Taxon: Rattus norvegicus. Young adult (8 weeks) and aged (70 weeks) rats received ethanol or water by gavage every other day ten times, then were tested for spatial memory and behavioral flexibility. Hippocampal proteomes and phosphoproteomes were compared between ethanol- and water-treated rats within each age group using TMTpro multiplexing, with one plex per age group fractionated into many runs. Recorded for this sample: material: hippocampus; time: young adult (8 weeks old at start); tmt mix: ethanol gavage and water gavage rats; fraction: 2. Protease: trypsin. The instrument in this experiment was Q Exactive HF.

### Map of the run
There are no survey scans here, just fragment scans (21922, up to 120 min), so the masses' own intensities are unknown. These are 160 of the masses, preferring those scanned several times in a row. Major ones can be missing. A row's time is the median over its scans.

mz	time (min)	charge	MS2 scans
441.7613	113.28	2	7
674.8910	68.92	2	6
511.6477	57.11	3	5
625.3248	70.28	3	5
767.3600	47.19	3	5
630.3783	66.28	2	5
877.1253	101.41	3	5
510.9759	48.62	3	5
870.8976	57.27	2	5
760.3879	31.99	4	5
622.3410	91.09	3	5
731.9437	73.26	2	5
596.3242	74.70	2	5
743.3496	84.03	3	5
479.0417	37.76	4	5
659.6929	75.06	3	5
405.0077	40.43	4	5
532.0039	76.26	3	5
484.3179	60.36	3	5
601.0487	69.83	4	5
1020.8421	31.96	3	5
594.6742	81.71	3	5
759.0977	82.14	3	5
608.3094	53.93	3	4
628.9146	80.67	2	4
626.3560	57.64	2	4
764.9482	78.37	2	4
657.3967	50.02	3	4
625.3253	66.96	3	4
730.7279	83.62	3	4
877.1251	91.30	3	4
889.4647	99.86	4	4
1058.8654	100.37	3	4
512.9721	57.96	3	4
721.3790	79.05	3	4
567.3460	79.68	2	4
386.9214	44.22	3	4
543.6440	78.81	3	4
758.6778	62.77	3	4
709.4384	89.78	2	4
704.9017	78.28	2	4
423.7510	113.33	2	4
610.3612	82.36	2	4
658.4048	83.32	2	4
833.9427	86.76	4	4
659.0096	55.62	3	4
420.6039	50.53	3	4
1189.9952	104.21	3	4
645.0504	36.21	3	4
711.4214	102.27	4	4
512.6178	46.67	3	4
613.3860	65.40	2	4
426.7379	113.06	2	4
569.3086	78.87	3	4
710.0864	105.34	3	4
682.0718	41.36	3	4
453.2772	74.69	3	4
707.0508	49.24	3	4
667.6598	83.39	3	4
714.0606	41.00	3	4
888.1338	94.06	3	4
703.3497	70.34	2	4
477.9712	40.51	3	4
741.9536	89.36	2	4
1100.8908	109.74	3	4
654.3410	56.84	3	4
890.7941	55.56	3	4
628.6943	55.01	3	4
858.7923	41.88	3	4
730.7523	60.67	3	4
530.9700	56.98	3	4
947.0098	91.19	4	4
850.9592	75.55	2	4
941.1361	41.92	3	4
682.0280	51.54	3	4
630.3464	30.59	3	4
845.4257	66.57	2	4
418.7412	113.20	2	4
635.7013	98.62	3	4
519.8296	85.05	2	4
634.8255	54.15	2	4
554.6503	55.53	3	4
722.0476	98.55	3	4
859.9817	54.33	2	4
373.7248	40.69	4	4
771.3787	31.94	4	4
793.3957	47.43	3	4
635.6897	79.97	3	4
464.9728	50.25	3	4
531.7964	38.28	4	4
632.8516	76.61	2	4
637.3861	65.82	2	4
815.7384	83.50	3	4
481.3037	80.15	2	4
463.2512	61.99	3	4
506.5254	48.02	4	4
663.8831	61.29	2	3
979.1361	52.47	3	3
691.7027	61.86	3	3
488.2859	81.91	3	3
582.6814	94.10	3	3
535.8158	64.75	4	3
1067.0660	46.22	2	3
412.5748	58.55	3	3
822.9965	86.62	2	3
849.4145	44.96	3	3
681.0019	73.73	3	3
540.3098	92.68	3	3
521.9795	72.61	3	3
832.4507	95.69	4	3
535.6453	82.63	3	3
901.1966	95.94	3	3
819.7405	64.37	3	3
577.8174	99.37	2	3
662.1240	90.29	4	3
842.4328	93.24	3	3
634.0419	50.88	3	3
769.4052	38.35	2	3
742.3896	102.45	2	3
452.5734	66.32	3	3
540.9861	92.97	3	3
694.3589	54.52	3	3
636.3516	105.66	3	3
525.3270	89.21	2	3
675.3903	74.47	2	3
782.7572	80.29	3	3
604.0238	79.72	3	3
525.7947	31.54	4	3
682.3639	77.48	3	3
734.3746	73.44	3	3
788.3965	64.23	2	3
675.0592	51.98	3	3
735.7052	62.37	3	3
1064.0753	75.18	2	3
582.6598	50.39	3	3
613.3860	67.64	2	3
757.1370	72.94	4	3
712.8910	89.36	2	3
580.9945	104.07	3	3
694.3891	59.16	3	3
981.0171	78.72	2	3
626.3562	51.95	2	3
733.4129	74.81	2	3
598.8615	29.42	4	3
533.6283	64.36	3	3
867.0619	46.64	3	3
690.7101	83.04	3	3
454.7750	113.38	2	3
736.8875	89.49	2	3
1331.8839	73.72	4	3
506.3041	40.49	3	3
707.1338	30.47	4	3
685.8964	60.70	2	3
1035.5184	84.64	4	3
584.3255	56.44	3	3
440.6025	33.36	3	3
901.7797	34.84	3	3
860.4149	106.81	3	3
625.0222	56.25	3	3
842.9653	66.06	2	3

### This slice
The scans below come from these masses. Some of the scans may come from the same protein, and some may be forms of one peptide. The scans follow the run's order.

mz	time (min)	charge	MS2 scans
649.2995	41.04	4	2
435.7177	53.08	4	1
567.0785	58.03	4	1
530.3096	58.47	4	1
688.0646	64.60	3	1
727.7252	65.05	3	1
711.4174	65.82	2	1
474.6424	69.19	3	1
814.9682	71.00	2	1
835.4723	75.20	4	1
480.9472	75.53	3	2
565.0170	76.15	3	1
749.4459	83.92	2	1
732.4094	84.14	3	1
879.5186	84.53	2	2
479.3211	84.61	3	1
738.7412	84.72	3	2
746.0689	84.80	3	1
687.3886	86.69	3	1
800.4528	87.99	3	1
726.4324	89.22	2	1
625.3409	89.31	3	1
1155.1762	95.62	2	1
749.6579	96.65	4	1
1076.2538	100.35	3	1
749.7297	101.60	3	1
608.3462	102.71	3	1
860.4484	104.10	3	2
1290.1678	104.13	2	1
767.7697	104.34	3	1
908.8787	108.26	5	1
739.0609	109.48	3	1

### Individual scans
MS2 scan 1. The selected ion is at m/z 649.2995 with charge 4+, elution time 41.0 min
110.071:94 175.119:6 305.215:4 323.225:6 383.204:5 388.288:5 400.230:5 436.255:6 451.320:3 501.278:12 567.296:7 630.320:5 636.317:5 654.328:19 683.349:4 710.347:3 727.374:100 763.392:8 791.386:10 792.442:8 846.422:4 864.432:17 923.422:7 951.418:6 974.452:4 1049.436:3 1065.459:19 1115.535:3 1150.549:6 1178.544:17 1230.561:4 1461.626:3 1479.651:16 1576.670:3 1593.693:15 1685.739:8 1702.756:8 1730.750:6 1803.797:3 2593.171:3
Hits:
1. [+304.2071]-MMSHC[+57.0215]NLWDNHHPETPQR (secure, 99%)
From: Protein deacetylase HDAC6 (Hdac6, A0A8I6GM68)
Peak identities: y1+ = 175.119; y3+ = 400.230; y4+ = 501.278; y5+ = 630.320; y6+ = 727.374; y7+ = 864.432; y9+ = 1115.535; y10+ = 1230.561; y14+ = 1803.797; b1+ = 436.255; b2+ = 567.296; b3+ = 654.328; b4+ = 791.386; b5+ = 951.418; b6+ = 1065.459; b7+ = 1178.544; b9+ = 1479.651; b10+ = 1593.693; b11+ = 1730.750; y3-NH3+ = 383.204; y6-NH3+ = 710.347; y7-H2O+ = 846.422; b3-H2O+ = 636.317; b10-NH3+ = 1576.670; a4+ = 763.392; a5+ = 923.422; a7+ = 1150.549; a11+ = 1702.756; immonium H = 110.071; tag ion = 305.215

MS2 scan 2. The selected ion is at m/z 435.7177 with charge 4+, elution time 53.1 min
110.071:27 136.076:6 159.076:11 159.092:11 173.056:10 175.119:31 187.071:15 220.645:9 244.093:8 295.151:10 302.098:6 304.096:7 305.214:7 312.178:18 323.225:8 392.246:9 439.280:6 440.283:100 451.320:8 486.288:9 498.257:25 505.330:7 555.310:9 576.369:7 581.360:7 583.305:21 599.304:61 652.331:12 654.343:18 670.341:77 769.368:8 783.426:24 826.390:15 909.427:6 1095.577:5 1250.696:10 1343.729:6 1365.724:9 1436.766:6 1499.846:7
Hits:
1. [+304.2071]-MGDADYLATWHR (secure, 99%)
From: Protein deacetylase HDAC6 (Hdac6, A0A8I6GM68)
Peak identities: y1+ = 175.119; y2+ = 312.178; y3+ = 498.257; y4+ = 599.304; y5+ = 670.341; y6+ = 783.426; y2-NH3+ = 295.151; y5-H2O+ = 652.331; int(DA-CO) = 159.076; int(GD) = 173.056; int(DA) = 187.071; int(GDA) = 244.093; int(DAD) = 302.098; immonium H = 110.071; immonium Y = 136.076; immonium W = 159.092; tag ion = 305.214

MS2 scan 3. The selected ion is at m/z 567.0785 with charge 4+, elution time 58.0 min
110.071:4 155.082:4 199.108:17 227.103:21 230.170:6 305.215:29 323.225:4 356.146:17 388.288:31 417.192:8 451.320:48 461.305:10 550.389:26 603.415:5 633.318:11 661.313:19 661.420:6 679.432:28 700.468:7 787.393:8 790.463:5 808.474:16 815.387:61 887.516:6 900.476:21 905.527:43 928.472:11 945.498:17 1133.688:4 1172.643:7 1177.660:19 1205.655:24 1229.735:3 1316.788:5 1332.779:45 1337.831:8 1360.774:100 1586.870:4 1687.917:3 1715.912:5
Hits:
1. MERPFPGIK[+304.2071]PEEVK[+304.2071] (secure, 99%)
From: Inositol-3-phosphate synthase 1 (Isyna1, Q6AYK3)
Peak identities: y1+ = 451.320; y2+ = 550.389; y3+ = 679.432; y4+ = 808.474; y5+ = 905.527; y6+ = 1337.831; b3+ = 417.192; b5+ = 661.313; b7+ = 815.387; b8+ = 928.472; b9+ = 1360.774; b11+ = 1586.870; b12+ = 1715.912; y3-H2O+ = 661.420; y4-H2O+ = 790.463; y5-H2O+ = 887.516; a5+ = 633.318; a7+ = 787.393; a8+ = 900.476; a9+ = 1332.779; a12+ = 1687.917; int(PG) = 155.082; int(PE-CO) = 199.108; int(PE) = 227.103; int(PEE) = 356.146; int(GIK[+304.2071]) = 603.415; int(PGIK[+304.2071]) = 700.468; tag ion = 305.215

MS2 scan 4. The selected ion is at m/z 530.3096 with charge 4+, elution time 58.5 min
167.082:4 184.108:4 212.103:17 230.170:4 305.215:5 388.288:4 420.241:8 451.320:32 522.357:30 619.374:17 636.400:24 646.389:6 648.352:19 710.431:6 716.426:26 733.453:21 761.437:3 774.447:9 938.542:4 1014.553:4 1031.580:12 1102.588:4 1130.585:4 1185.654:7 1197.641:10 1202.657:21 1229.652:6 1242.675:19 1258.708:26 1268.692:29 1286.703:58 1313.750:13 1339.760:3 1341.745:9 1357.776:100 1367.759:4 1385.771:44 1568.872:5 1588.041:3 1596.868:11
Hits:
1. [+304.2071]-DLDINRPGTVPNAK[+304.2071] (secure, 99%)
From: Protein NDRG4 (Ndrg4, Q9Z2L9)
Peak identities: y1+ = 451.320; y2+ = 522.357; y3+ = 636.400; y4+ = 733.453; y10+ = 1357.776; b1+ = 420.241; b3+ = 648.352; b4+ = 761.437; b6+ = 1031.580; b8+ = 1185.654; b9+ = 1286.703; b10+ = 1385.771; b12+ = 1596.868; y3-NH3+ = 619.374; y4-NH3+ = 716.426; y12-NH3+ = 1568.872; b6-NH3+ = 1014.553; b9-H2O+ = 1268.692; b10-H2O+ = 1367.759; a9+ = 1258.708; int(PN-CO) = 184.108; int(PN) = 212.103; tag ion = 305.215

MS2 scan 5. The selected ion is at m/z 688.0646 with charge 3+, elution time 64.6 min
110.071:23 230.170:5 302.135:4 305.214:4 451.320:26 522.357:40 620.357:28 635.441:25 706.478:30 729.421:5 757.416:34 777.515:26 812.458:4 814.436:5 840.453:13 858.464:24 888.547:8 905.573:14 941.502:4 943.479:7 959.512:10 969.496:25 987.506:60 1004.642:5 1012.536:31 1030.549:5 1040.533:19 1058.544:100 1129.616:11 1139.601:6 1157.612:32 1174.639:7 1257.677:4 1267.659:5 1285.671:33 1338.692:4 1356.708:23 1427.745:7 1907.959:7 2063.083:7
Hits:
1. [+304.2071]-SDIHTEAVQAALAK[+304.2071] (secure, 99%)
From: Disco-interacting protein 2 homolog B (Dip2b, A0ABK0M0J6)
Peak identities: y1+ = 451.320; y2+ = 522.357; y3+ = 635.441; y4+ = 706.478; y5+ = 777.515; y6+ = 905.573; y7+ = 1004.642; b3+ = 620.357; b4+ = 757.416; b5+ = 858.464; b6+ = 987.506; b7+ = 1058.544; b8+ = 1157.612; b9+ = 1285.671; b10+ = 1356.708; b11+ = 1427.745; y6-NH3+ = 888.547; b5-H2O+ = 840.453; b6-H2O+ = 969.496; b7-H2O+ = 1040.533; b8-H2O+ = 1139.601; b9-H2O+ = 1267.659; b10-H2O+ = 1338.692; a4+ = 729.421; a6+ = 959.512; a7+ = 1030.549; a8+ = 1129.616; a9+ = 1257.677; int(TEA) = 302.135; immonium H = 110.071; tag ion = 305.214

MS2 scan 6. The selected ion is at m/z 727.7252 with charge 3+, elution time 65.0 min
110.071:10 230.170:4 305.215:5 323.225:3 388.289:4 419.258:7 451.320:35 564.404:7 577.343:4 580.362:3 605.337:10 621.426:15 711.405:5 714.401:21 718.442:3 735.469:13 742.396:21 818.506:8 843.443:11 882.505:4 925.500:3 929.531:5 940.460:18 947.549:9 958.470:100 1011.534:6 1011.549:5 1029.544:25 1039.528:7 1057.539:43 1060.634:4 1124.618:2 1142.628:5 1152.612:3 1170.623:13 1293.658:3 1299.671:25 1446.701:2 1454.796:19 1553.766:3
Hits:
1. [+304.2071]-NWHTDVIEM[+15.9949]NGIK[+304.2071] (secure, 99%)
From: Active breakpoint cluster region-related protein (Abr, A0A0G2JTR4)
Peak identities: y1+ = 451.320; y2+ = 564.404; y3+ = 621.426; y4+ = 735.469; y5+ = 882.505; y6+ = 1011.549; b1+ = 419.258; b2+ = 605.337; b3+ = 742.396; b4+ = 843.443; b5+ = 958.470; b6+ = 1057.539; b7+ = 1170.623; b8+ = 1299.671; b9+ = 1446.701; y4-NH3+ = 718.442; y5-CH4SO+ = 818.506; y6-CH4SO+ = 947.549; y7-CH4SO+ = 1060.634; b5-H2O+ = 940.460; b6-H2O+ = 1039.528; b7-H2O+ = 1152.612; b11-CH4SO+ = 1553.766; a2+ = 577.343; a3+ = 714.401; a6+ = 1029.544; a7+ = 1142.628; immonium H = 110.071; tag ion = 305.215

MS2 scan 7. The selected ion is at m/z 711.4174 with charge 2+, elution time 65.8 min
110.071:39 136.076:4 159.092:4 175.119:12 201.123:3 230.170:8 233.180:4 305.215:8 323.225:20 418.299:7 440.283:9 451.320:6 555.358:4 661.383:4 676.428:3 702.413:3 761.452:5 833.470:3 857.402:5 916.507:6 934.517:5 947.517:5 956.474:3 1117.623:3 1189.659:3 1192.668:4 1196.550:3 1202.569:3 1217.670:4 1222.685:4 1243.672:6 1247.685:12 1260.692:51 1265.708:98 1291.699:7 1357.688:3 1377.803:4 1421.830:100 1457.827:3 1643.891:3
Hits:
1. [+304.2071]-GLGETATVLTR (probable, 90%)
From: DDB1 and CUL4 associated factor 1 (Dcaf1, A0ABK0L5X1)
Peak identities: y1+ = 175.119; y7+ = 761.452; y9+ = 947.517; b4+ = 661.383; b6+ = 833.470; b7+ = 934.517; b7-H2O+ = 916.507; precursor-H2O++ = 702.413; precursor+ = 1421.830; tag ion = 305.215

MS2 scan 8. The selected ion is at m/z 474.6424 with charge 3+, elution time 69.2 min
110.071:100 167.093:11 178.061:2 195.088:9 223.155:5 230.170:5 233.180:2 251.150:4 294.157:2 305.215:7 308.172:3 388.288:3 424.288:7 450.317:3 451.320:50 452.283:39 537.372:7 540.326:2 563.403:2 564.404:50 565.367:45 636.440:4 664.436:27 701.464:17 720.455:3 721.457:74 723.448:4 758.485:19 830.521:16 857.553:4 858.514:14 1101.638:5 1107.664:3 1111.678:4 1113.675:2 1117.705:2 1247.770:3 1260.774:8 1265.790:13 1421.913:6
Hits:
1. [+304.2071]-FLVGHLK[+304.2071] (secure, 99%)
From: Rho GTPase activating protein 23 (Arhgap23, F1M2D4)
Peak identities: y1+ = 451.320; y2+ = 564.404; y3+ = 701.464; y4+ = 758.485; y5+ = 857.553; b1+ = 452.283; b2+ = 565.367; b3+ = 664.436; b4+ = 721.457; b5+ = 858.514; a1+ = 424.288; a2+ = 537.372; a3+ = 636.440; a5+ = 830.521; precursor+ = 1421.913; int(GH-CO) = 167.093; int(GH) = 195.088; int(HL-CO) = 223.155; int(HL) = 251.150; int(VGH) = 294.157; int(GHL) = 308.172; immonium H = 110.071; tag ion = 305.215

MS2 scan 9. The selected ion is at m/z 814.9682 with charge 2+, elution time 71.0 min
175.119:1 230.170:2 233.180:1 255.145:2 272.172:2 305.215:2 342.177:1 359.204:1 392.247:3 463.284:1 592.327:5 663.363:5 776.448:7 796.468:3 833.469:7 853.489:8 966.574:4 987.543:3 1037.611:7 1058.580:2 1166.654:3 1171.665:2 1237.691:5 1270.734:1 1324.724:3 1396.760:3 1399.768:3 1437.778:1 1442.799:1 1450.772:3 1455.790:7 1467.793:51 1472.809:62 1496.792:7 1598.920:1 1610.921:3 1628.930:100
Hits:
1. [+304.2071]-SAEALGPGALVSPR (secure, 99%)
From: Rho GTPase activating protein 23 (Arhgap23, F1M2D4)
Peak identities: y1+ = 175.119; y2+ = 272.172; y3+ = 359.204; y8+ = 796.468; y9+ = 853.489; y10+ = 966.574; y11+ = 1037.611; y12+ = 1166.654; y13+ = 1237.691; b1+ = 392.247; b2+ = 463.284; b3+ = 592.327; b4+ = 663.363; b5+ = 776.448; b6+ = 833.469; b8+ = 987.543; b9+ = 1058.580; b10+ = 1171.665; b11+ = 1270.734; y2-NH3+ = 255.145; y3-NH3+ = 342.177; precursor+ = 1628.930; tag ion = 305.215

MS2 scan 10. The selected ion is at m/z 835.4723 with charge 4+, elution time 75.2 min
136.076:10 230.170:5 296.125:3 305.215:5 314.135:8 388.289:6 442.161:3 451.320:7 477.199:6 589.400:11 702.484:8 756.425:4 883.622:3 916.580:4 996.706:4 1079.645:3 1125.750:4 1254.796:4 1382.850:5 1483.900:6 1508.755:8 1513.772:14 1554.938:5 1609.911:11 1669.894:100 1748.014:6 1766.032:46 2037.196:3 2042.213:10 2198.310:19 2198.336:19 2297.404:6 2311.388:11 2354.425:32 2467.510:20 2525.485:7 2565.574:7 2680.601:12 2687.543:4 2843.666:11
Hits:
1. ETTYYDVLGVK[+304.2071]PNATQEELK[+304.2071]K[+304.2071] (secure, 99%)
From: DnaJ homolog subfamily A member 1 (Dnaja1, P63036)
Peak identities: y1+ = 451.320; y2+ = 883.622; y3+ = 996.706; y4+ = 1125.750; y5+ = 1254.796; y6+ = 1382.850; y7+ = 1483.900; y8+ = 1554.938; y10+ = 1766.032; y11+ = 2198.336; y12+ = 2297.404; y13+ = 2354.425; y14+ = 2467.510; y10-H2O+ = 1748.014; b3-H2O+ = 314.135; b4-H2O+ = 477.199; int(YYD) = 442.161; int(GVK[+304.2071]) = 589.400; int(LGVK[+304.2071]) = 702.484; immonium Y = 136.076; tag ion = 305.215

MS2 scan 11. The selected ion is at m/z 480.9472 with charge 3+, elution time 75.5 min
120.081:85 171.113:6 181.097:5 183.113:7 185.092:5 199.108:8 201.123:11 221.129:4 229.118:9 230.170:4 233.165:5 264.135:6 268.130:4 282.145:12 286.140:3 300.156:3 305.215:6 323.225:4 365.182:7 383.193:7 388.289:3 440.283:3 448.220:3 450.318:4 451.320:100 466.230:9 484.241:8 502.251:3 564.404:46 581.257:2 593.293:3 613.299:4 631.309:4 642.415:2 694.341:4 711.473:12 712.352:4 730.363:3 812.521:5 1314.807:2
Hits:
1. LDPTTTTFLK[+304.2071] (secure, 99%)
From: Protein NDRG4 (Ndrg4, Q9Z2L9)
Peak identities: y1+ = 451.320; y2+ = 564.404; y3+ = 711.473; y4+ = 812.521; b2+ = 229.118; b7+ = 730.363; b7-H2O+ = 712.352; a2+ = 201.123; int(PT-CO) = 171.113; int(PT-H2O) = 181.097; int(PT) = 199.108; int(PTT-H2O) = 282.145; int(PTT) = 300.156; int(PTTTT) = 502.251; immonium F = 120.081; tag ion = 305.215

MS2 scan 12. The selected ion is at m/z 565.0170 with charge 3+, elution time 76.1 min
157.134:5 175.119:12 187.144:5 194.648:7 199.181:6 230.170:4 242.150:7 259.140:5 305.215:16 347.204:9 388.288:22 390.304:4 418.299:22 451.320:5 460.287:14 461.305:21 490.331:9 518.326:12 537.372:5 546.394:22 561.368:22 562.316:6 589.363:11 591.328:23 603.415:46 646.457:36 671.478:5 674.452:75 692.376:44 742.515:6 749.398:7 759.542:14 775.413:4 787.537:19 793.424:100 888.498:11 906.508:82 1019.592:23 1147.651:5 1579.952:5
Hits:
1. LK[+304.2071]GAILTTMLATR (secure, 99%)
From: Calcium/calmodulin-dependent protein kinase type II subunit alpha (Camk2a, P11275) (or a close relative)
Peak identities: y1+ = 175.119; y3+ = 347.204; y4+ = 460.287; y5+ = 591.328; y6+ = 692.376; y7+ = 793.424; y8+ = 906.508; y9+ = 1019.592; y11+ = 1147.651; y12+ = 1579.952; b2+ = 546.394; b3+ = 603.415; b4+ = 674.452; b5+ = 787.537; y2-NH3+ = 259.140; y7-H2O+ = 775.413; y8-H2O+ = 888.498; a4+ = 646.457; a5+ = 759.542; int(GAI) = 242.150; int(K[+304.2071]G) = 490.331; int(K[+304.2071]GA) = 561.368; tag ion = 305.215

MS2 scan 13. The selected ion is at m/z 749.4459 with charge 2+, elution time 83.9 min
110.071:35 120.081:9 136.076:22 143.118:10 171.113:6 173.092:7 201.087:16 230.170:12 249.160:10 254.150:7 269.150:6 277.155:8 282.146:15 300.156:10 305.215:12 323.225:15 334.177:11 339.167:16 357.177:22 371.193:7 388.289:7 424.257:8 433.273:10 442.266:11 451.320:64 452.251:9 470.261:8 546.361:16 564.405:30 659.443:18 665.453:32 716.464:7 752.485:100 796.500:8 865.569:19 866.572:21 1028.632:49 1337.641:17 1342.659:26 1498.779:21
Hits:
1. EAVGIYISTLK[+304.2071] (secure, 99%)
From: Activator of 90 kDa heat shock protein ATPase homolog 1 (Ahsa1, M0R811)
Peak identities: y1+ = 451.320; y2+ = 564.405; y3+ = 665.453; y4+ = 752.485; y5+ = 865.569; y6+ = 1028.632; b2+ = 201.087; b3+ = 300.156; b4+ = 357.177; b5+ = 470.261; b3-H2O+ = 282.146; b4-H2O+ = 339.167; b5-H2O+ = 452.251; a2+ = 173.092; a5+ = 442.266; int(AV-CO) = 143.118; int(AV) = 171.113; int(IY-CO) = 249.160; int(IY) = 277.155; int(GIY) = 334.177; immonium Y = 136.076; tag ion = 305.215; y5+ isotope = 866.572

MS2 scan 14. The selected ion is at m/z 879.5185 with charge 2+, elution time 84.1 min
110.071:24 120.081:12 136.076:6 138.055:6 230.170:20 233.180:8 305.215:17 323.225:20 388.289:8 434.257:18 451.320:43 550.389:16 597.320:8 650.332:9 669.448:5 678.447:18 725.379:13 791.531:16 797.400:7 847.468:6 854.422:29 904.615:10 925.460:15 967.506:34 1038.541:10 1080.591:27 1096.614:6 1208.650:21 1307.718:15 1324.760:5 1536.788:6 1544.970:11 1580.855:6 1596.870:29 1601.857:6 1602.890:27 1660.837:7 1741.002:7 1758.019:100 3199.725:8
Hits:
1. [+304.2071]-EYQELLQVK[+304.2071] (secure, 99%)
From: Synemin (Synm, G3V9G5)
Peak identities: y1+ = 451.320; y2+ = 550.389; y3+ = 678.447; y4+ = 791.531; y5+ = 904.615; b1+ = 434.257; b2+ = 597.320; b3+ = 725.379; b4+ = 854.422; b5+ = 967.506; b6+ = 1080.591; b7+ = 1208.650; b8+ = 1307.718; precursor+ = 1758.019; immonium Y = 136.076; tag ion = 305.215

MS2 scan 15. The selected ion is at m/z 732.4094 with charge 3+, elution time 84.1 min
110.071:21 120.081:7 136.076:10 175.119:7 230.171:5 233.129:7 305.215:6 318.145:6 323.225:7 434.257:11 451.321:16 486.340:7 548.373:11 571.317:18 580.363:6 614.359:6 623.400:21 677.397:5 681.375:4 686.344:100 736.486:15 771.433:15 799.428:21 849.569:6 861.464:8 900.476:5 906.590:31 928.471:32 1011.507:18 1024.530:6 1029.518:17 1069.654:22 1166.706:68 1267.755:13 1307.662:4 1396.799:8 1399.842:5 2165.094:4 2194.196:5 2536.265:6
Hits:
1. [+304.2071]-EHDIETPYGLLHVVIR (secure, 99%)
From: Protein NDRG4 (Ndrg4, Q9Z2L9)
Peak identities: y1+ = 175.119; y4+ = 486.340; y5+ = 623.400; y6+ = 736.486; y7+ = 849.569; y8+ = 906.590; y9+ = 1069.654; y10+ = 1166.706; y11+ = 1267.755; y12+ = 1396.799; b1+ = 434.257; b2+ = 571.317; b3+ = 686.344; b4+ = 799.428; b5+ = 928.471; b6+ = 1029.518; b6-H2O+ = 1011.507; a4+ = 771.433; a5+ = 900.476; int(PYG) = 318.145; int(PYGLLH) = 681.375; immonium H = 110.071; immonium Y = 136.076; tag ion = 305.215

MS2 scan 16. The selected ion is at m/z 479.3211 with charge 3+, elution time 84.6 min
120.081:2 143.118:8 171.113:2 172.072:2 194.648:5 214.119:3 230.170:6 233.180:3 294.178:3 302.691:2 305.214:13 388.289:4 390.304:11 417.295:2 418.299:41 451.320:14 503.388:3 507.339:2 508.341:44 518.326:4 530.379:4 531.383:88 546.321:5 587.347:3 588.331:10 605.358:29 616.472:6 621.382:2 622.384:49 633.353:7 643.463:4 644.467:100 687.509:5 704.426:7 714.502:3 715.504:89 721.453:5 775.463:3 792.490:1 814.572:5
Hits:
1. [+304.2071]-ILLAVNGK[+304.2071] (probable, 90%)
2. [+304.2071]-IILAVNGK[+304.2071] (outside chance, 5%)
From: Membrane-associated progesterone receptor component 2 (Pgrmc2, Q5XIU9)
Peak identities (first sequence): y1+ = 451.320; y2+ = 508.341; y3+ = 622.384; y4+ = 721.453; y5+ = 792.490; b1+ = 418.299; b2+ = 531.383; b3+ = 644.467; b4+ = 715.504; b5+ = 814.572; y3-NH3+ = 605.358; y4-NH3+ = 704.426; y5-NH3+ = 775.463; a1+ = 390.304; a2+ = 503.388; a3+ = 616.472; a4+ = 687.509; int(AV-CO) = 143.118; int(AV) = 171.113; int(NG) = 172.072; int(VN) = 214.119; tag ion = 305.214

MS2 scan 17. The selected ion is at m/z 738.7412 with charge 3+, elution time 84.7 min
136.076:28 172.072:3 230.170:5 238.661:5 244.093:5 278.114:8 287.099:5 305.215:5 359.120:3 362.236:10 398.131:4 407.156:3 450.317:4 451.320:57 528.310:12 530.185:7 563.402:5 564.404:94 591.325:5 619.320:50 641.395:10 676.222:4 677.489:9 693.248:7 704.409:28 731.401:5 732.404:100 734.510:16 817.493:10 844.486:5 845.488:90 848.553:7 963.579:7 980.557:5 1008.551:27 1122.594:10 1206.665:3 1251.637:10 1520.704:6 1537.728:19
Hits:
1. [+304.2071]-GPC[+57.0215]IIYNEDNGIIK[+304.2071] (secure, 99%)
From: Large ribosomal subunit protein uL4 (Rpl4, P50878)
Peak identities: y1+ = 451.320; y2+ = 564.404; y3+ = 677.489; y4+ = 734.510; y5+ = 848.553; y6+ = 963.579; y8+ = 1206.665; b1+ = 362.236; b3+ = 619.320; b4+ = 732.404; b5+ = 845.488; b6+ = 1008.551; b7+ = 1122.594; b8+ = 1251.637; b11+ = 1537.728; b11-NH3+ = 1520.704; a3+ = 591.325; a4+ = 704.409; a5+ = 817.493; a6+ = 980.557; int(NG) = 172.072; int(NE) = 244.093; int(YN) = 278.114; int(DNG) = 287.099; int(NED) = 359.120; int(YNE) = 407.156; immonium Y = 136.076; tag ion = 305.215

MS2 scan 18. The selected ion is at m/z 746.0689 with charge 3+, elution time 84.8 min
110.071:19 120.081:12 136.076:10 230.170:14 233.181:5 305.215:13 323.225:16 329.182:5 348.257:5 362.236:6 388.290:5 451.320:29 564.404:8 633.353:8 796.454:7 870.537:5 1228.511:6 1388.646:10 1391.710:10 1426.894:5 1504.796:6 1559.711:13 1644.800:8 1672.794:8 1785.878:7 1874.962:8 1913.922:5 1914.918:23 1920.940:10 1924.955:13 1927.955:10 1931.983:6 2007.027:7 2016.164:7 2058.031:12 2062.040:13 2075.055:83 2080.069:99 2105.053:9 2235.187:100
Compared with scan 17, the neutral mass is about 21.98 Da heavier. Recurring here: that scan's b1+, y1+ and y2+. Shifted by that mass: scan 17's b11+ to 1559.711.
Hits:
1. [+304.2071]-GPC[+57.0215]IIYNEDNGIIK[+304.2071] with a sodium ion in place of a proton (+21.982 Da) (unlocalised) (probable, 90%)
From: Large ribosomal subunit protein uL4 (Rpl4, P50878)
Peak identities: y1+ = 451.320; y2+ = 564.404; y9+ = 1391.710; y10+ = 1504.796; y13+ = 1874.962; b1+ = 362.236; b9+ = 1388.646; b11+ = 1559.711; b12+ = 1672.794; b13+ = 1785.878; a12+ = 1644.800; immonium Y = 136.076; tag ion = 305.215

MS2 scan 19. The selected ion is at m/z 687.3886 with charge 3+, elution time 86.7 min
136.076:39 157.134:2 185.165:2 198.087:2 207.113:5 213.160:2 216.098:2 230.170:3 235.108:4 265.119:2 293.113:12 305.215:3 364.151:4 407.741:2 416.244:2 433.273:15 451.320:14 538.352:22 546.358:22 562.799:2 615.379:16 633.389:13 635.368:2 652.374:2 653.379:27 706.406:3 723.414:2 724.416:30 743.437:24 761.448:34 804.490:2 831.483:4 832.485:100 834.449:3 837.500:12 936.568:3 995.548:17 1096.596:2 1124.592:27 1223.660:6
Hits:
1. [+304.2071]-QISQAYEVLADSK[+304.2071] (secure, 99%)
From: DnaJ homolog subfamily A member 1 (Dnaja1, P63036)
Peak identities: y1+ = 451.320; y2+ = 538.352; y3+ = 653.379; y4+ = 724.416; y5+ = 837.500; y6+ = 936.568; b1+ = 433.273; b2+ = 546.358; b3+ = 633.389; b4+ = 761.448; b5+ = 832.485; b6+ = 995.548; b7+ = 1124.592; b8+ = 1223.660; y3-H2O+ = 635.368; y4-H2O+ = 706.406; b3-H2O+ = 615.379; b4-H2O+ = 743.437; a5+ = 804.490; a7+ = 1096.596; int(VL-CO) = 185.165; int(SQ-H2O) = 198.087; int(AY-CO) = 207.113; int(VL) = 213.160; int(SQ) = 216.098; int(AY) = 235.108; int(YE-CO) = 265.119; int(YE) = 293.113; int(AYE) = 364.151; immonium Y = 136.076; tag ion = 305.215

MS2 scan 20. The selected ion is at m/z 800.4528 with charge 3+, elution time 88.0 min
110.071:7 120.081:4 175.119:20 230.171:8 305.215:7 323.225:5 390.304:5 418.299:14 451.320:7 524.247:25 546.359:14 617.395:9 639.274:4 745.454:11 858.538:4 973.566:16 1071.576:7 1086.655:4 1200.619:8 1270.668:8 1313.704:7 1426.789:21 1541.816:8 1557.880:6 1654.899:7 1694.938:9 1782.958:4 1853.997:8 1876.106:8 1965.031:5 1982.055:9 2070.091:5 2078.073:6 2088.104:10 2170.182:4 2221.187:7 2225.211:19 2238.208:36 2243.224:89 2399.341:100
Hits:
1. [+304.2071]-LQAQLDLIEK[+304.2071]DYADR (secure, 99%)
From: protein-ribulosamine 3-kinase (Fn3k, D3ZZU8)
Peak identities: y1+ = 175.119; y4+ = 524.247; y5+ = 639.274; y6+ = 1071.576; y7+ = 1200.619; y8+ = 1313.704; y9+ = 1426.789; y10+ = 1541.816; y11+ = 1654.899; y12+ = 1782.958; y13+ = 1853.997; y14+ = 1982.055; b1+ = 418.299; b2+ = 546.359; b3+ = 617.395; b4+ = 745.454; b5+ = 858.538; b6+ = 973.566; b7+ = 1086.655; b11+ = 1876.106; y14-NH3+ = 1965.031; a1+ = 390.304; precursor+ = 2399.341; tag ion = 305.215

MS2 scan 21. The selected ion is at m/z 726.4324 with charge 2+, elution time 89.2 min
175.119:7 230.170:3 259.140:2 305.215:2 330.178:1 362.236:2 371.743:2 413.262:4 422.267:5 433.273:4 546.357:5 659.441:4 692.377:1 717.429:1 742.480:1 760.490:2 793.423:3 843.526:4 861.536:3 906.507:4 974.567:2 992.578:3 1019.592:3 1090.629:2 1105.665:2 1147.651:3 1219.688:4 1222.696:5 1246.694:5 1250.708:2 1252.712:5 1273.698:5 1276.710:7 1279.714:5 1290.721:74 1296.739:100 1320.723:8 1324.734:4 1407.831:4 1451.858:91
Relative to scan 12, this peptide measures about 241.18 Da lighter. Recurring here: that scan's y1+, y6+, y7+, y8+ and y9+. Moved by the same mass: scan 12's b3+ to 362.236 (b1+ here), b4+ to 433.273 (b2+ here), b5+ to 546.357 (b3+ here).
Hits:
1. [+304.2071]-GAILTTMLATR (probable, 90%)
From: Calcium/calmodulin-dependent protein kinase type II subunit alpha (Camk2a, P11275) (or a close relative)
Peak identities: y1+ = 175.119; y6+ = 692.377; y7+ = 793.423; y8+ = 906.507; y9+ = 1019.592; y10+ = 1090.629; b1+ = 362.236; b2+ = 433.273; b3+ = 546.357; b4+ = 659.441; b5+ = 760.490; b6+ = 861.536; b7+ = 992.578; b8+ = 1105.665; y2-NH3+ = 259.140; y3-NH3+ = 330.178; b5-H2O+ = 742.480; b6-H2O+ = 843.526; b7-H2O+ = 974.567; precursor-H2O++ = 717.429; precursor+ = 1451.858; tag ion = 305.215

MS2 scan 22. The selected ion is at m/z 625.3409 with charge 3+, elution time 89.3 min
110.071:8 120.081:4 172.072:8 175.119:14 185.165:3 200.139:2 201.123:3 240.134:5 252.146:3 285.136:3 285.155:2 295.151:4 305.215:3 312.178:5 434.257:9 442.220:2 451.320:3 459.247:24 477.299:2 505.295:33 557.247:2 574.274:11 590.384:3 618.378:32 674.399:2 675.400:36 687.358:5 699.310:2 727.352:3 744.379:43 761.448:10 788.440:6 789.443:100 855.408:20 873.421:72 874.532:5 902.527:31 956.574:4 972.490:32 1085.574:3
Hits:
1. [+304.2071]-EALGNLVEGLDFHR (secure, 99%)
From: Calcium/calmodulin-dependent protein kinase type II subunit alpha (Camk2a, P11275)
Peak identities: y1+ = 175.119; y2+ = 312.178; y3+ = 459.247; y4+ = 574.274; y5+ = 687.358; y6+ = 744.379; y7+ = 873.421; y8+ = 972.490; y9+ = 1085.574; b1+ = 434.257; b2+ = 505.295; b3+ = 618.378; b4+ = 675.400; b5+ = 789.443; b6+ = 902.527; y2-NH3+ = 295.151; y3-NH3+ = 442.220; y4-NH3+ = 557.247; y6-NH3+ = 727.352; y7-H2O+ = 855.408; a2+ = 477.299; a3+ = 590.384; a5+ = 761.448; a6+ = 874.532; int(GN) = 172.072; int(FH) = 285.136; int(LGN) = 285.155; immonium H = 110.071; immonium F = 120.081; tag ion = 305.215

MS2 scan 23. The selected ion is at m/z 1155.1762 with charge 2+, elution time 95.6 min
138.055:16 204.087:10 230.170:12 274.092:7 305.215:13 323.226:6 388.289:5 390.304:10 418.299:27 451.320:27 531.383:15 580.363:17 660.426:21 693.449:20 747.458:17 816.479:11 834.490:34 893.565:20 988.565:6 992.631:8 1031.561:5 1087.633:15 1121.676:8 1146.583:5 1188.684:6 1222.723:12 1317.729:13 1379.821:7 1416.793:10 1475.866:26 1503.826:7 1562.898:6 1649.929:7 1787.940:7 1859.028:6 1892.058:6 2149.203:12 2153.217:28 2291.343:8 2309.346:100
Hits:
1. [+304.2071]-ILESSPGVTEVSIIEK[+304.2071] (secure, 99%)
From: Tubulin polyglutamylase complex subunit 2 (Tpgs2, Q6AXS8)
Peak identities: y1+ = 451.320; y2+ = 580.363; y3+ = 693.449; y5+ = 893.565; y6+ = 992.631; y7+ = 1121.676; y8+ = 1222.723; y11+ = 1475.866; y12+ = 1562.898; y13+ = 1649.929; y15+ = 1892.058; b1+ = 418.299; b2+ = 531.383; b3+ = 660.426; b4+ = 747.458; b5+ = 834.490; b7+ = 988.565; b8+ = 1087.633; b9+ = 1188.684; b10+ = 1317.729; b11+ = 1416.793; b12+ = 1503.826; b15+ = 1859.028; b5-H2O+ = 816.479; a1+ = 390.304; precursor+ = 2309.346; tag ion = 305.215

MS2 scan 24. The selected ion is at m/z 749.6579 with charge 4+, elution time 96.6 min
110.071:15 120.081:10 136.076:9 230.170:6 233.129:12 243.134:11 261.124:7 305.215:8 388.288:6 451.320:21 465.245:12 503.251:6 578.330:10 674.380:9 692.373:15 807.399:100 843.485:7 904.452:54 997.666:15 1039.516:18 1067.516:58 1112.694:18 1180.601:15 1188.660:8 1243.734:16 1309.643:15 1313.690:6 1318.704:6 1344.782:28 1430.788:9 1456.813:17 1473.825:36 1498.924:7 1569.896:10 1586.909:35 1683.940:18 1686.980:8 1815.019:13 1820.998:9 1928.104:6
Hits:
1. [+304.2071]-C[+57.0215]INDPYLEVLETMDNK[+304.2071]K[+304.2071] picked at isotope +1 (secure, 99%)
From: Chloride channel protein (Clcn6, A6IU39)
Peak identities: y1+ = 451.320; y3+ = 997.666; y4+ = 1112.694; y5+ = 1243.734; y6+ = 1344.782; y7+ = 1473.825; y8+ = 1586.909; y9++ = 843.485; y10+ = 1815.019; y11+ = 1928.104; b1+ = 465.245; b2+ = 578.330; b3+ = 692.373; b4+ = 807.399; b5+ = 904.452; b6+ = 1067.516; b7+ = 1180.601; b8+ = 1309.643; a6+ = 1039.516; int(PY-CO) = 233.129; int(LE) = 243.134; int(PY) = 261.124; int(PYLE) = 503.251; immonium Y = 136.076; tag ion = 305.215

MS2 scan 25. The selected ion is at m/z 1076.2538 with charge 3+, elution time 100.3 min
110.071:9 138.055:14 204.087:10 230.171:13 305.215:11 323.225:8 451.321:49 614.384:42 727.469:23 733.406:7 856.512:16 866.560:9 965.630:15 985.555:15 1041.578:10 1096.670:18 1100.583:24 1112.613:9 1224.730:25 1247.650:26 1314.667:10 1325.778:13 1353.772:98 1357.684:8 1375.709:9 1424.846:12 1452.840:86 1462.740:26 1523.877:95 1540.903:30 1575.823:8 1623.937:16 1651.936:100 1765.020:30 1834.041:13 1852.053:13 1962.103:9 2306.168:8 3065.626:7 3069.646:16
Hits:
1. [+304.2071]-K[+304.2071]EVMQEVAQLSQFDEELYK[+304.2071] (secure, 99%)
From: Serine--tRNA ligase, cytoplasmic (Sars1, Q6P799)
Peak identities: y1+ = 451.321; y2+ = 614.384; y3+ = 727.469; y4+ = 856.512; y5+ = 985.555; y6+ = 1100.583; y7+ = 1247.650; y8+ = 1375.709; y9+ = 1462.740; y10+ = 1575.823; b2+ = 866.560; b3+ = 965.630; b4+ = 1096.670; b5+ = 1224.730; b6+ = 1353.772; b7+ = 1452.840; b8+ = 1523.877; b9+ = 1651.936; b10+ = 1765.020; b11+ = 1852.053; b11-H2O+ = 1834.041; b12-H2O+ = 1962.103; a6+ = 1325.778; a7+ = 1424.846; a9+ = 1623.937; tag ion = 305.215

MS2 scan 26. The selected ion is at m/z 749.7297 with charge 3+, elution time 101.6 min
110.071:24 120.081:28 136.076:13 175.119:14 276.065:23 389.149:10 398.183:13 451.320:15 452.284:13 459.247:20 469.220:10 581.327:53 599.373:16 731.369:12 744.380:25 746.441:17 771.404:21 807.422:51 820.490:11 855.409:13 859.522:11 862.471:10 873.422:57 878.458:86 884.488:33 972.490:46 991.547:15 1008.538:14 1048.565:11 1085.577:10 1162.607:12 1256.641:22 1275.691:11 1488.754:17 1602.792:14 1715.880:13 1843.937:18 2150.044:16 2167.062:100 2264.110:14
Compared with scan 22, this peptide measures about 373.17 Da heavier. Shared peaks include scan 22's y1+, y3+, y6+, y7+, y8+ and y9+. Shifted by that mass: scan 22's b1+ to 807.422 (b4+ here), b2+ to 878.458 (b5+ here), b3+ to 991.547 (b6+ here), b4+ to 1048.565 (b7+ here), b5+ to 1162.607 (b8+ here).
Hits:
1. [+304.2071]-FEPEALGNLVEGLDFHR (secure, 99%)
From: Calcium/calmodulin-dependent protein kinase type II subunit alpha (Camk2a, P11275)
Peak identities: y1+ = 175.119; y3+ = 459.247; y6+ = 744.380; y7+ = 873.422; y8+ = 972.490; y9+ = 1085.577; y11+ = 1256.641; b1+ = 452.284; b2+ = 581.327; b4+ = 807.422; b5+ = 878.458; b6+ = 991.547; b7+ = 1048.565; b8+ = 1162.607; b9+ = 1275.691; y7-H2O+ = 855.409; immonium H = 110.071; immonium F = 120.081

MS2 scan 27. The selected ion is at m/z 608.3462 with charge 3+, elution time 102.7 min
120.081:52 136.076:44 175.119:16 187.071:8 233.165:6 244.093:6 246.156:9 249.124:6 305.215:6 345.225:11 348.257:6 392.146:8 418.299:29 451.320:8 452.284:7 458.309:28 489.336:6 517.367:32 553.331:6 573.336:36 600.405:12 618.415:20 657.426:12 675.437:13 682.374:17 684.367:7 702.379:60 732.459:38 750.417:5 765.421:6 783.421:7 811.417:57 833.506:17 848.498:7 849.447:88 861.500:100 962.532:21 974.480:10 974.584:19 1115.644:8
Hits:
1. [+304.2071]-LVTGGELFEDIVAR (secure, 99%)
From: Calcium/calmodulin-dependent protein kinase type II subunit alpha (Camk2a, P11275) (or a close relative)
Peak identities: y1+ = 175.119; y2+ = 246.156; y3+ = 345.225; y4+ = 458.309; y5+ = 573.336; y6+ = 702.379; y7+ = 849.447; y8+ = 962.532; b1+ = 418.299; b2+ = 517.367; b3+ = 618.415; b4+ = 675.437; b5+ = 732.459; b6+ = 861.500; b7+ = 974.584; y6-H2O+ = 684.367; b3-H2O+ = 600.405; b4-H2O+ = 657.426; a6+ = 833.506; int(GE) = 187.071; int(GGE) = 244.093; int(FED) = 392.146; immonium F = 120.081; tag ion = 305.215

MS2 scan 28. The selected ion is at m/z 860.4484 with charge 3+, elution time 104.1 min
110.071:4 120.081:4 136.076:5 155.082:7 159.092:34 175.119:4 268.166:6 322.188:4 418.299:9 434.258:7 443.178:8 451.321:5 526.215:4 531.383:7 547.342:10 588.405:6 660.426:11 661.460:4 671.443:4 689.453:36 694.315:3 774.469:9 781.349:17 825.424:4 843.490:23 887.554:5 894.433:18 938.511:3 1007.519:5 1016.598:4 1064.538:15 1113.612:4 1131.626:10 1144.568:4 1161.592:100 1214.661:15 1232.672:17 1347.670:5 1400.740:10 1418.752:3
Hits:
1. [+304.2071]-ILGTPTEDTWPGILSNEEFR (secure, 99%)
From: ubiquitinyl hydrolase 1 (Usp11, A0A8L2QN44)
Peak identities: y1+ = 175.119; y2+ = 322.188; y5+ = 694.315; y6+ = 781.349; y7+ = 894.433; y8+ = 1007.519; y9+ = 1064.538; y10+ = 1161.592; y11+ = 1347.670; b1+ = 418.299; b2+ = 531.383; b3+ = 588.405; b4+ = 689.453; b6+ = 887.554; b7+ = 1016.598; b8+ = 1131.626; b9+ = 1232.672; b10+ = 1418.752; y10-NH3+ = 1144.568; b4-H2O+ = 671.443; b8-H2O+ = 1113.612; b9-H2O+ = 1214.661; b10-H2O+ = 1400.740; a4+ = 661.460; int(PG) = 155.082; int(PGI) = 268.166; int(PTED) = 443.178; immonium F = 120.081; immonium W = 159.092

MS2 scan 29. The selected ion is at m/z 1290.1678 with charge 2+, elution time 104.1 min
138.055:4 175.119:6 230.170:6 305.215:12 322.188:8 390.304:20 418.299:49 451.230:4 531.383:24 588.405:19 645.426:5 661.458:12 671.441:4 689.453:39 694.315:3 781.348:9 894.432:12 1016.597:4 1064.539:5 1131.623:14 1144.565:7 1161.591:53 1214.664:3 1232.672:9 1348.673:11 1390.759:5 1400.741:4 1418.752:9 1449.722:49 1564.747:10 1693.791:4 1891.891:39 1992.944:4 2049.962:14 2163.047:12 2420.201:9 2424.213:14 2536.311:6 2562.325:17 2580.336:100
Same neutral mass as scan 28, at another charge and at about the same time. Recurring here: that scan's b10+, y1+, y2+, y5+, y6+, y7+, y9+ and y10+.
Hits:
1. [+304.2071]-ILGTPTEDTWPGILSNEEFR (secure, 99%)
From: ubiquitinyl hydrolase 1 (Usp11, A0A8L2QN44)
Peak identities: y1+ = 175.119; y2+ = 322.188; y3+ = 451.230; y5+ = 694.315; y6+ = 781.348; y7+ = 894.432; y9+ = 1064.539; y10+ = 1161.591; b1+ = 418.299; b2+ = 531.383; b3+ = 588.405; b4+ = 689.453; b7+ = 1016.597; b8+ = 1131.623; b9+ = 1232.672; b10+ = 1418.752; y10-NH3+ = 1144.565; b4-H2O+ = 671.441; b9-H2O+ = 1214.664; b10-H2O+ = 1400.741; a1+ = 390.304; a4+ = 661.458; a10+ = 1390.759; tag ion = 305.215

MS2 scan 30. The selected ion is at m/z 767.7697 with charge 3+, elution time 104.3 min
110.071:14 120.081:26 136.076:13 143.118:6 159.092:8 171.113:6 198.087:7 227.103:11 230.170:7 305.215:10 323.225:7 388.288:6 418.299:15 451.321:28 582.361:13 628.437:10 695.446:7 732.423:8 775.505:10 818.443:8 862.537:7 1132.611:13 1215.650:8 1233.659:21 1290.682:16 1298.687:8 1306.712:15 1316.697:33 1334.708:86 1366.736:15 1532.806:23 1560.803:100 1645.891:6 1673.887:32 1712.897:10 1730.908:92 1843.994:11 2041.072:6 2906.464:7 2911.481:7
Hits:
1. [+304.2071]-LPLFSSC[+57.0215]QIQQLMK[+304.2071] (secure, 99%)
From: DDB1 and CUL4 associated factor 1 (Dcaf1, A0ABK0L5X1)
Peak identities: y1+ = 451.321; y2+ = 582.361; y3+ = 695.446; b1+ = 418.299; b3+ = 628.437; b4+ = 775.505; b5+ = 862.537; immonium F = 120.081; tag ion = 305.215

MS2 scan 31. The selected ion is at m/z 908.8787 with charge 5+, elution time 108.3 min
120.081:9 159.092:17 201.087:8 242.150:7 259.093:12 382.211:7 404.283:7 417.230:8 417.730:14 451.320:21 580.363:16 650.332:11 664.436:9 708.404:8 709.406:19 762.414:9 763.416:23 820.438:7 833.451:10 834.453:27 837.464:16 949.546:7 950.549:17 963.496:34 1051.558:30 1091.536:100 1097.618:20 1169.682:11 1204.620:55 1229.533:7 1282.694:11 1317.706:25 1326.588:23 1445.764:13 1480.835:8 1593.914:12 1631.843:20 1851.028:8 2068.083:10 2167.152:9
Hits:
1. [+304.2071]-DPYGK[+304.2071]PVDLWAC[+57.0215]GVILYILLVGYPPFWDEDQHR (probable, 90%)
From: Calcium/calmodulin-dependent protein kinase type II subunit alpha (Camk2a, P11275)
Peak identities: y9+ = 1229.533; y10+ = 1326.588; b5+ = 1169.682; b8+ = 1480.835; b9+ = 1593.914; b11+ = 1851.028; b13+ = 2068.083; b14+ = 2167.152; immonium F = 120.081; immonium W = 159.092

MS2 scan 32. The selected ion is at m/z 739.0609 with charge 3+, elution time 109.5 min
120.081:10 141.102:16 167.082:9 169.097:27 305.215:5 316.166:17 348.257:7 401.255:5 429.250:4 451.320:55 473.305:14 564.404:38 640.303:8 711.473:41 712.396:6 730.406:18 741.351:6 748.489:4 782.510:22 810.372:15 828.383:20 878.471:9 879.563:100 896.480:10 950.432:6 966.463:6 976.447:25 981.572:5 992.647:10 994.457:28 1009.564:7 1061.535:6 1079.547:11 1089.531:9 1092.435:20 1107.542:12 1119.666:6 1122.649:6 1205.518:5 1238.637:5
Hits:
1. [+304.2071]-S[+79.9663]VS[+79.9663]TSPSILPAFLK[+304.2071] (uncertain, 50%)
2. [+304.2071]-S[+79.9663]VSTS[+79.9663]PSILPAFLK[+304.2071] (outside chance, 35%)
3. [+304.2071]-S[+79.9663]VST[+79.9663]SPSILPAFLK[+304.2071] (outside chance, 10%)
From: GPRIN family member 3 (Gprin3, A0ABK0LZG4)
Peak identities (first sequence): y1+ = 451.320; y2+ = 564.404; y3+ = 711.473; y4+ = 782.510; y5+ = 879.563; y6+ = 992.647; b2-H3PO4+ = 473.305; b3-H3PO4+ = 640.303; b4-H3PO4+ = 741.351; b5-H3PO4+ = 828.383; b7-H2O+ = 1092.435; b8-H2O+ = 1205.518; b9-H3PO4+ = 1238.637; int(PA-CO) = 141.102; int(PA) = 169.097; int(PAF) = 316.166; int(LPAF) = 429.250; immonium F = 120.081; tag ion = 305.215

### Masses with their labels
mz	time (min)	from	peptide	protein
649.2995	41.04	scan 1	[+304.2071]-MMSHC[+57.0215]NLWDNHHPETPQR	Hdac6
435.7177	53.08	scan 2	[+304.2071]-MGDADYLATWHR	Hdac6
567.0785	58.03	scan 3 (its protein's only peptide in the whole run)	MERPFPGIK[+304.2071]PEEVK[+304.2071]	Isyna1 (rests on one peptide)
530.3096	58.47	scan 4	[+304.2071]-DLDINRPGTVPNAK[+304.2071]	Ndrg4
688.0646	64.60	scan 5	[+304.2071]-SDIHTEAVQAALAK[+304.2071]	Dip2b
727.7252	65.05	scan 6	[+304.2071]-NWHTDVIEM[+15.9949]NGIK[+304.2071]	Abr
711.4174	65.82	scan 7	[+304.2071]-GLGETATVLTR	Dcaf1
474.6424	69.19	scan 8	[+304.2071]-FLVGHLK[+304.2071]	Arhgap23
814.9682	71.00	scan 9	[+304.2071]-SAEALGPGALVSPR	Arhgap23
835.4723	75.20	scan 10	ETTYYDVLGVK[+304.2071]PNATQEELK[+304.2071]K[+304.2071]	Dnaja1
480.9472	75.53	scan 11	LDPTTTTFLK[+304.2071]	Ndrg4
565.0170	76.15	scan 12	LK[+304.2071]GAILTTMLATR	Camk2a (or a close relative)
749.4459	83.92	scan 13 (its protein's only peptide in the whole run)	EAVGIYISTLK[+304.2071]	Ahsa1 (rests on one peptide)
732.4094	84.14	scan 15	[+304.2071]-EHDIETPYGLLHVVIR	Ndrg4
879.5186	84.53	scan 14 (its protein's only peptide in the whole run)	[+304.2071]-EYQELLQVK[+304.2071]	Synm (rests on one peptide)
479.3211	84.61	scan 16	[+304.2071]-ILLAVNGK[+304.2071]	Pgrmc2
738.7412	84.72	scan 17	[+304.2071]-GPC[+57.0215]IIYNEDNGIIK[+304.2071]	Rpl4
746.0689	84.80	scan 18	[+304.2071]-GPC[+57.0215]IIYNEDNGIIK[+304.2071] and a sodium ion in place of a proton (+21.982 Da), position not fixed by the fragments	Rpl4
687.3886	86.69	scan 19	[+304.2071]-QISQAYEVLADSK[+304.2071]	Dnaja1
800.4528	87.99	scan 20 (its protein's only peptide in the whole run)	[+304.2071]-LQAQLDLIEK[+304.2071]DYADR	Fn3k (rests on one peptide)
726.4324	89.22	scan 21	[+304.2071]-GAILTTMLATR	Camk2a (or a close relative)
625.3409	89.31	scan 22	[+304.2071]-EALGNLVEGLDFHR	Camk2a
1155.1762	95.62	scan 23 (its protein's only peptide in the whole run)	[+304.2071]-ILESSPGVTEVSIIEK[+304.2071]	Tpgs2 (rests on one peptide)
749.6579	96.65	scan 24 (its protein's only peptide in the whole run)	[+304.2071]-C[+57.0215]INDPYLEVLETMDNK[+304.2071]K[+304.2071] picked at isotope +1	Clcn6 (rests on one peptide)
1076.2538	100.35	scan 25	[+304.2071]-K[+304.2071]EVMQEVAQLSQFDEELYK[+304.2071]	Sars1
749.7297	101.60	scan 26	[+304.2071]-FEPEALGNLVEGLDFHR	Camk2a
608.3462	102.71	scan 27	[+304.2071]-LVTGGELFEDIVAR	Camk2a (or a close relative)
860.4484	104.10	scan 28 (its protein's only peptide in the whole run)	[+304.2071]-ILGTPTEDTWPGILSNEEFR	Usp11 (rests on one peptide)
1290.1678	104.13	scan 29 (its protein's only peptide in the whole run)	[+304.2071]-ILGTPTEDTWPGILSNEEFR	Usp11 (rests on one peptide)
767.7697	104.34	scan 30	[+304.2071]-LPLFSSC[+57.0215]QIQQLMK[+304.2071]	Dcaf1
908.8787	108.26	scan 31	[+304.2071]-DPYGK[+304.2071]PVDLWAC[+57.0215]GVILYILLVGYPPFWDEDQHR	Camk2a
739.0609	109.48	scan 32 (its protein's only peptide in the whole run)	[+304.2071]-S[+79.9663]VS[+79.9663]TSPSILPAFLK[+304.2071] (site uncertain)	Gprin3 (rests on one peptide)

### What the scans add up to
- Scans 1 and 2: 2 peptides of Protein deacetylase HDAC6 (Hdac6, A0A8I6GM68). These scans cover residues 519-536 and 740-751 of its 1183 residues.
- Scans 4, 11 and 15: 3 peptides of Protein NDRG4 (Ndrg4, Q9Z2L9). These scans cover residues 8-23, 210-223 and 250-259 of its 352 residues.
- Scans 7 and 30: 2 peptides of DDB1 and CUL4 associated factor 1 (Dcaf1, A0ABK0L5X1). These scans cover residues 741-754 and 825-835 of its 1461 residues.
- Scans 8 and 9: 2 peptides of Rho GTPase activating protein 23 (Arhgap23, F1M2D4). These scans cover residues 390-403 and 1061-1067 of its 1505 residues.
- Scans 10 and 19: 2 peptides of DnaJ homolog subfamily A member 1 (Dnaja1, P63036). These scans cover residues 4-24 and 47-59 of its 397 residues.
- Scans 12, 21, 22, 26, 27 and 31: 6 peptides of Calcium/calmodulin-dependent protein kinase type II subunit alpha (Camk2a, P11275). These scans cover residues 91-104, 188-220, 299-311 and 380-396 of its 478 residues. 3 of the peptides could also come from a close relative.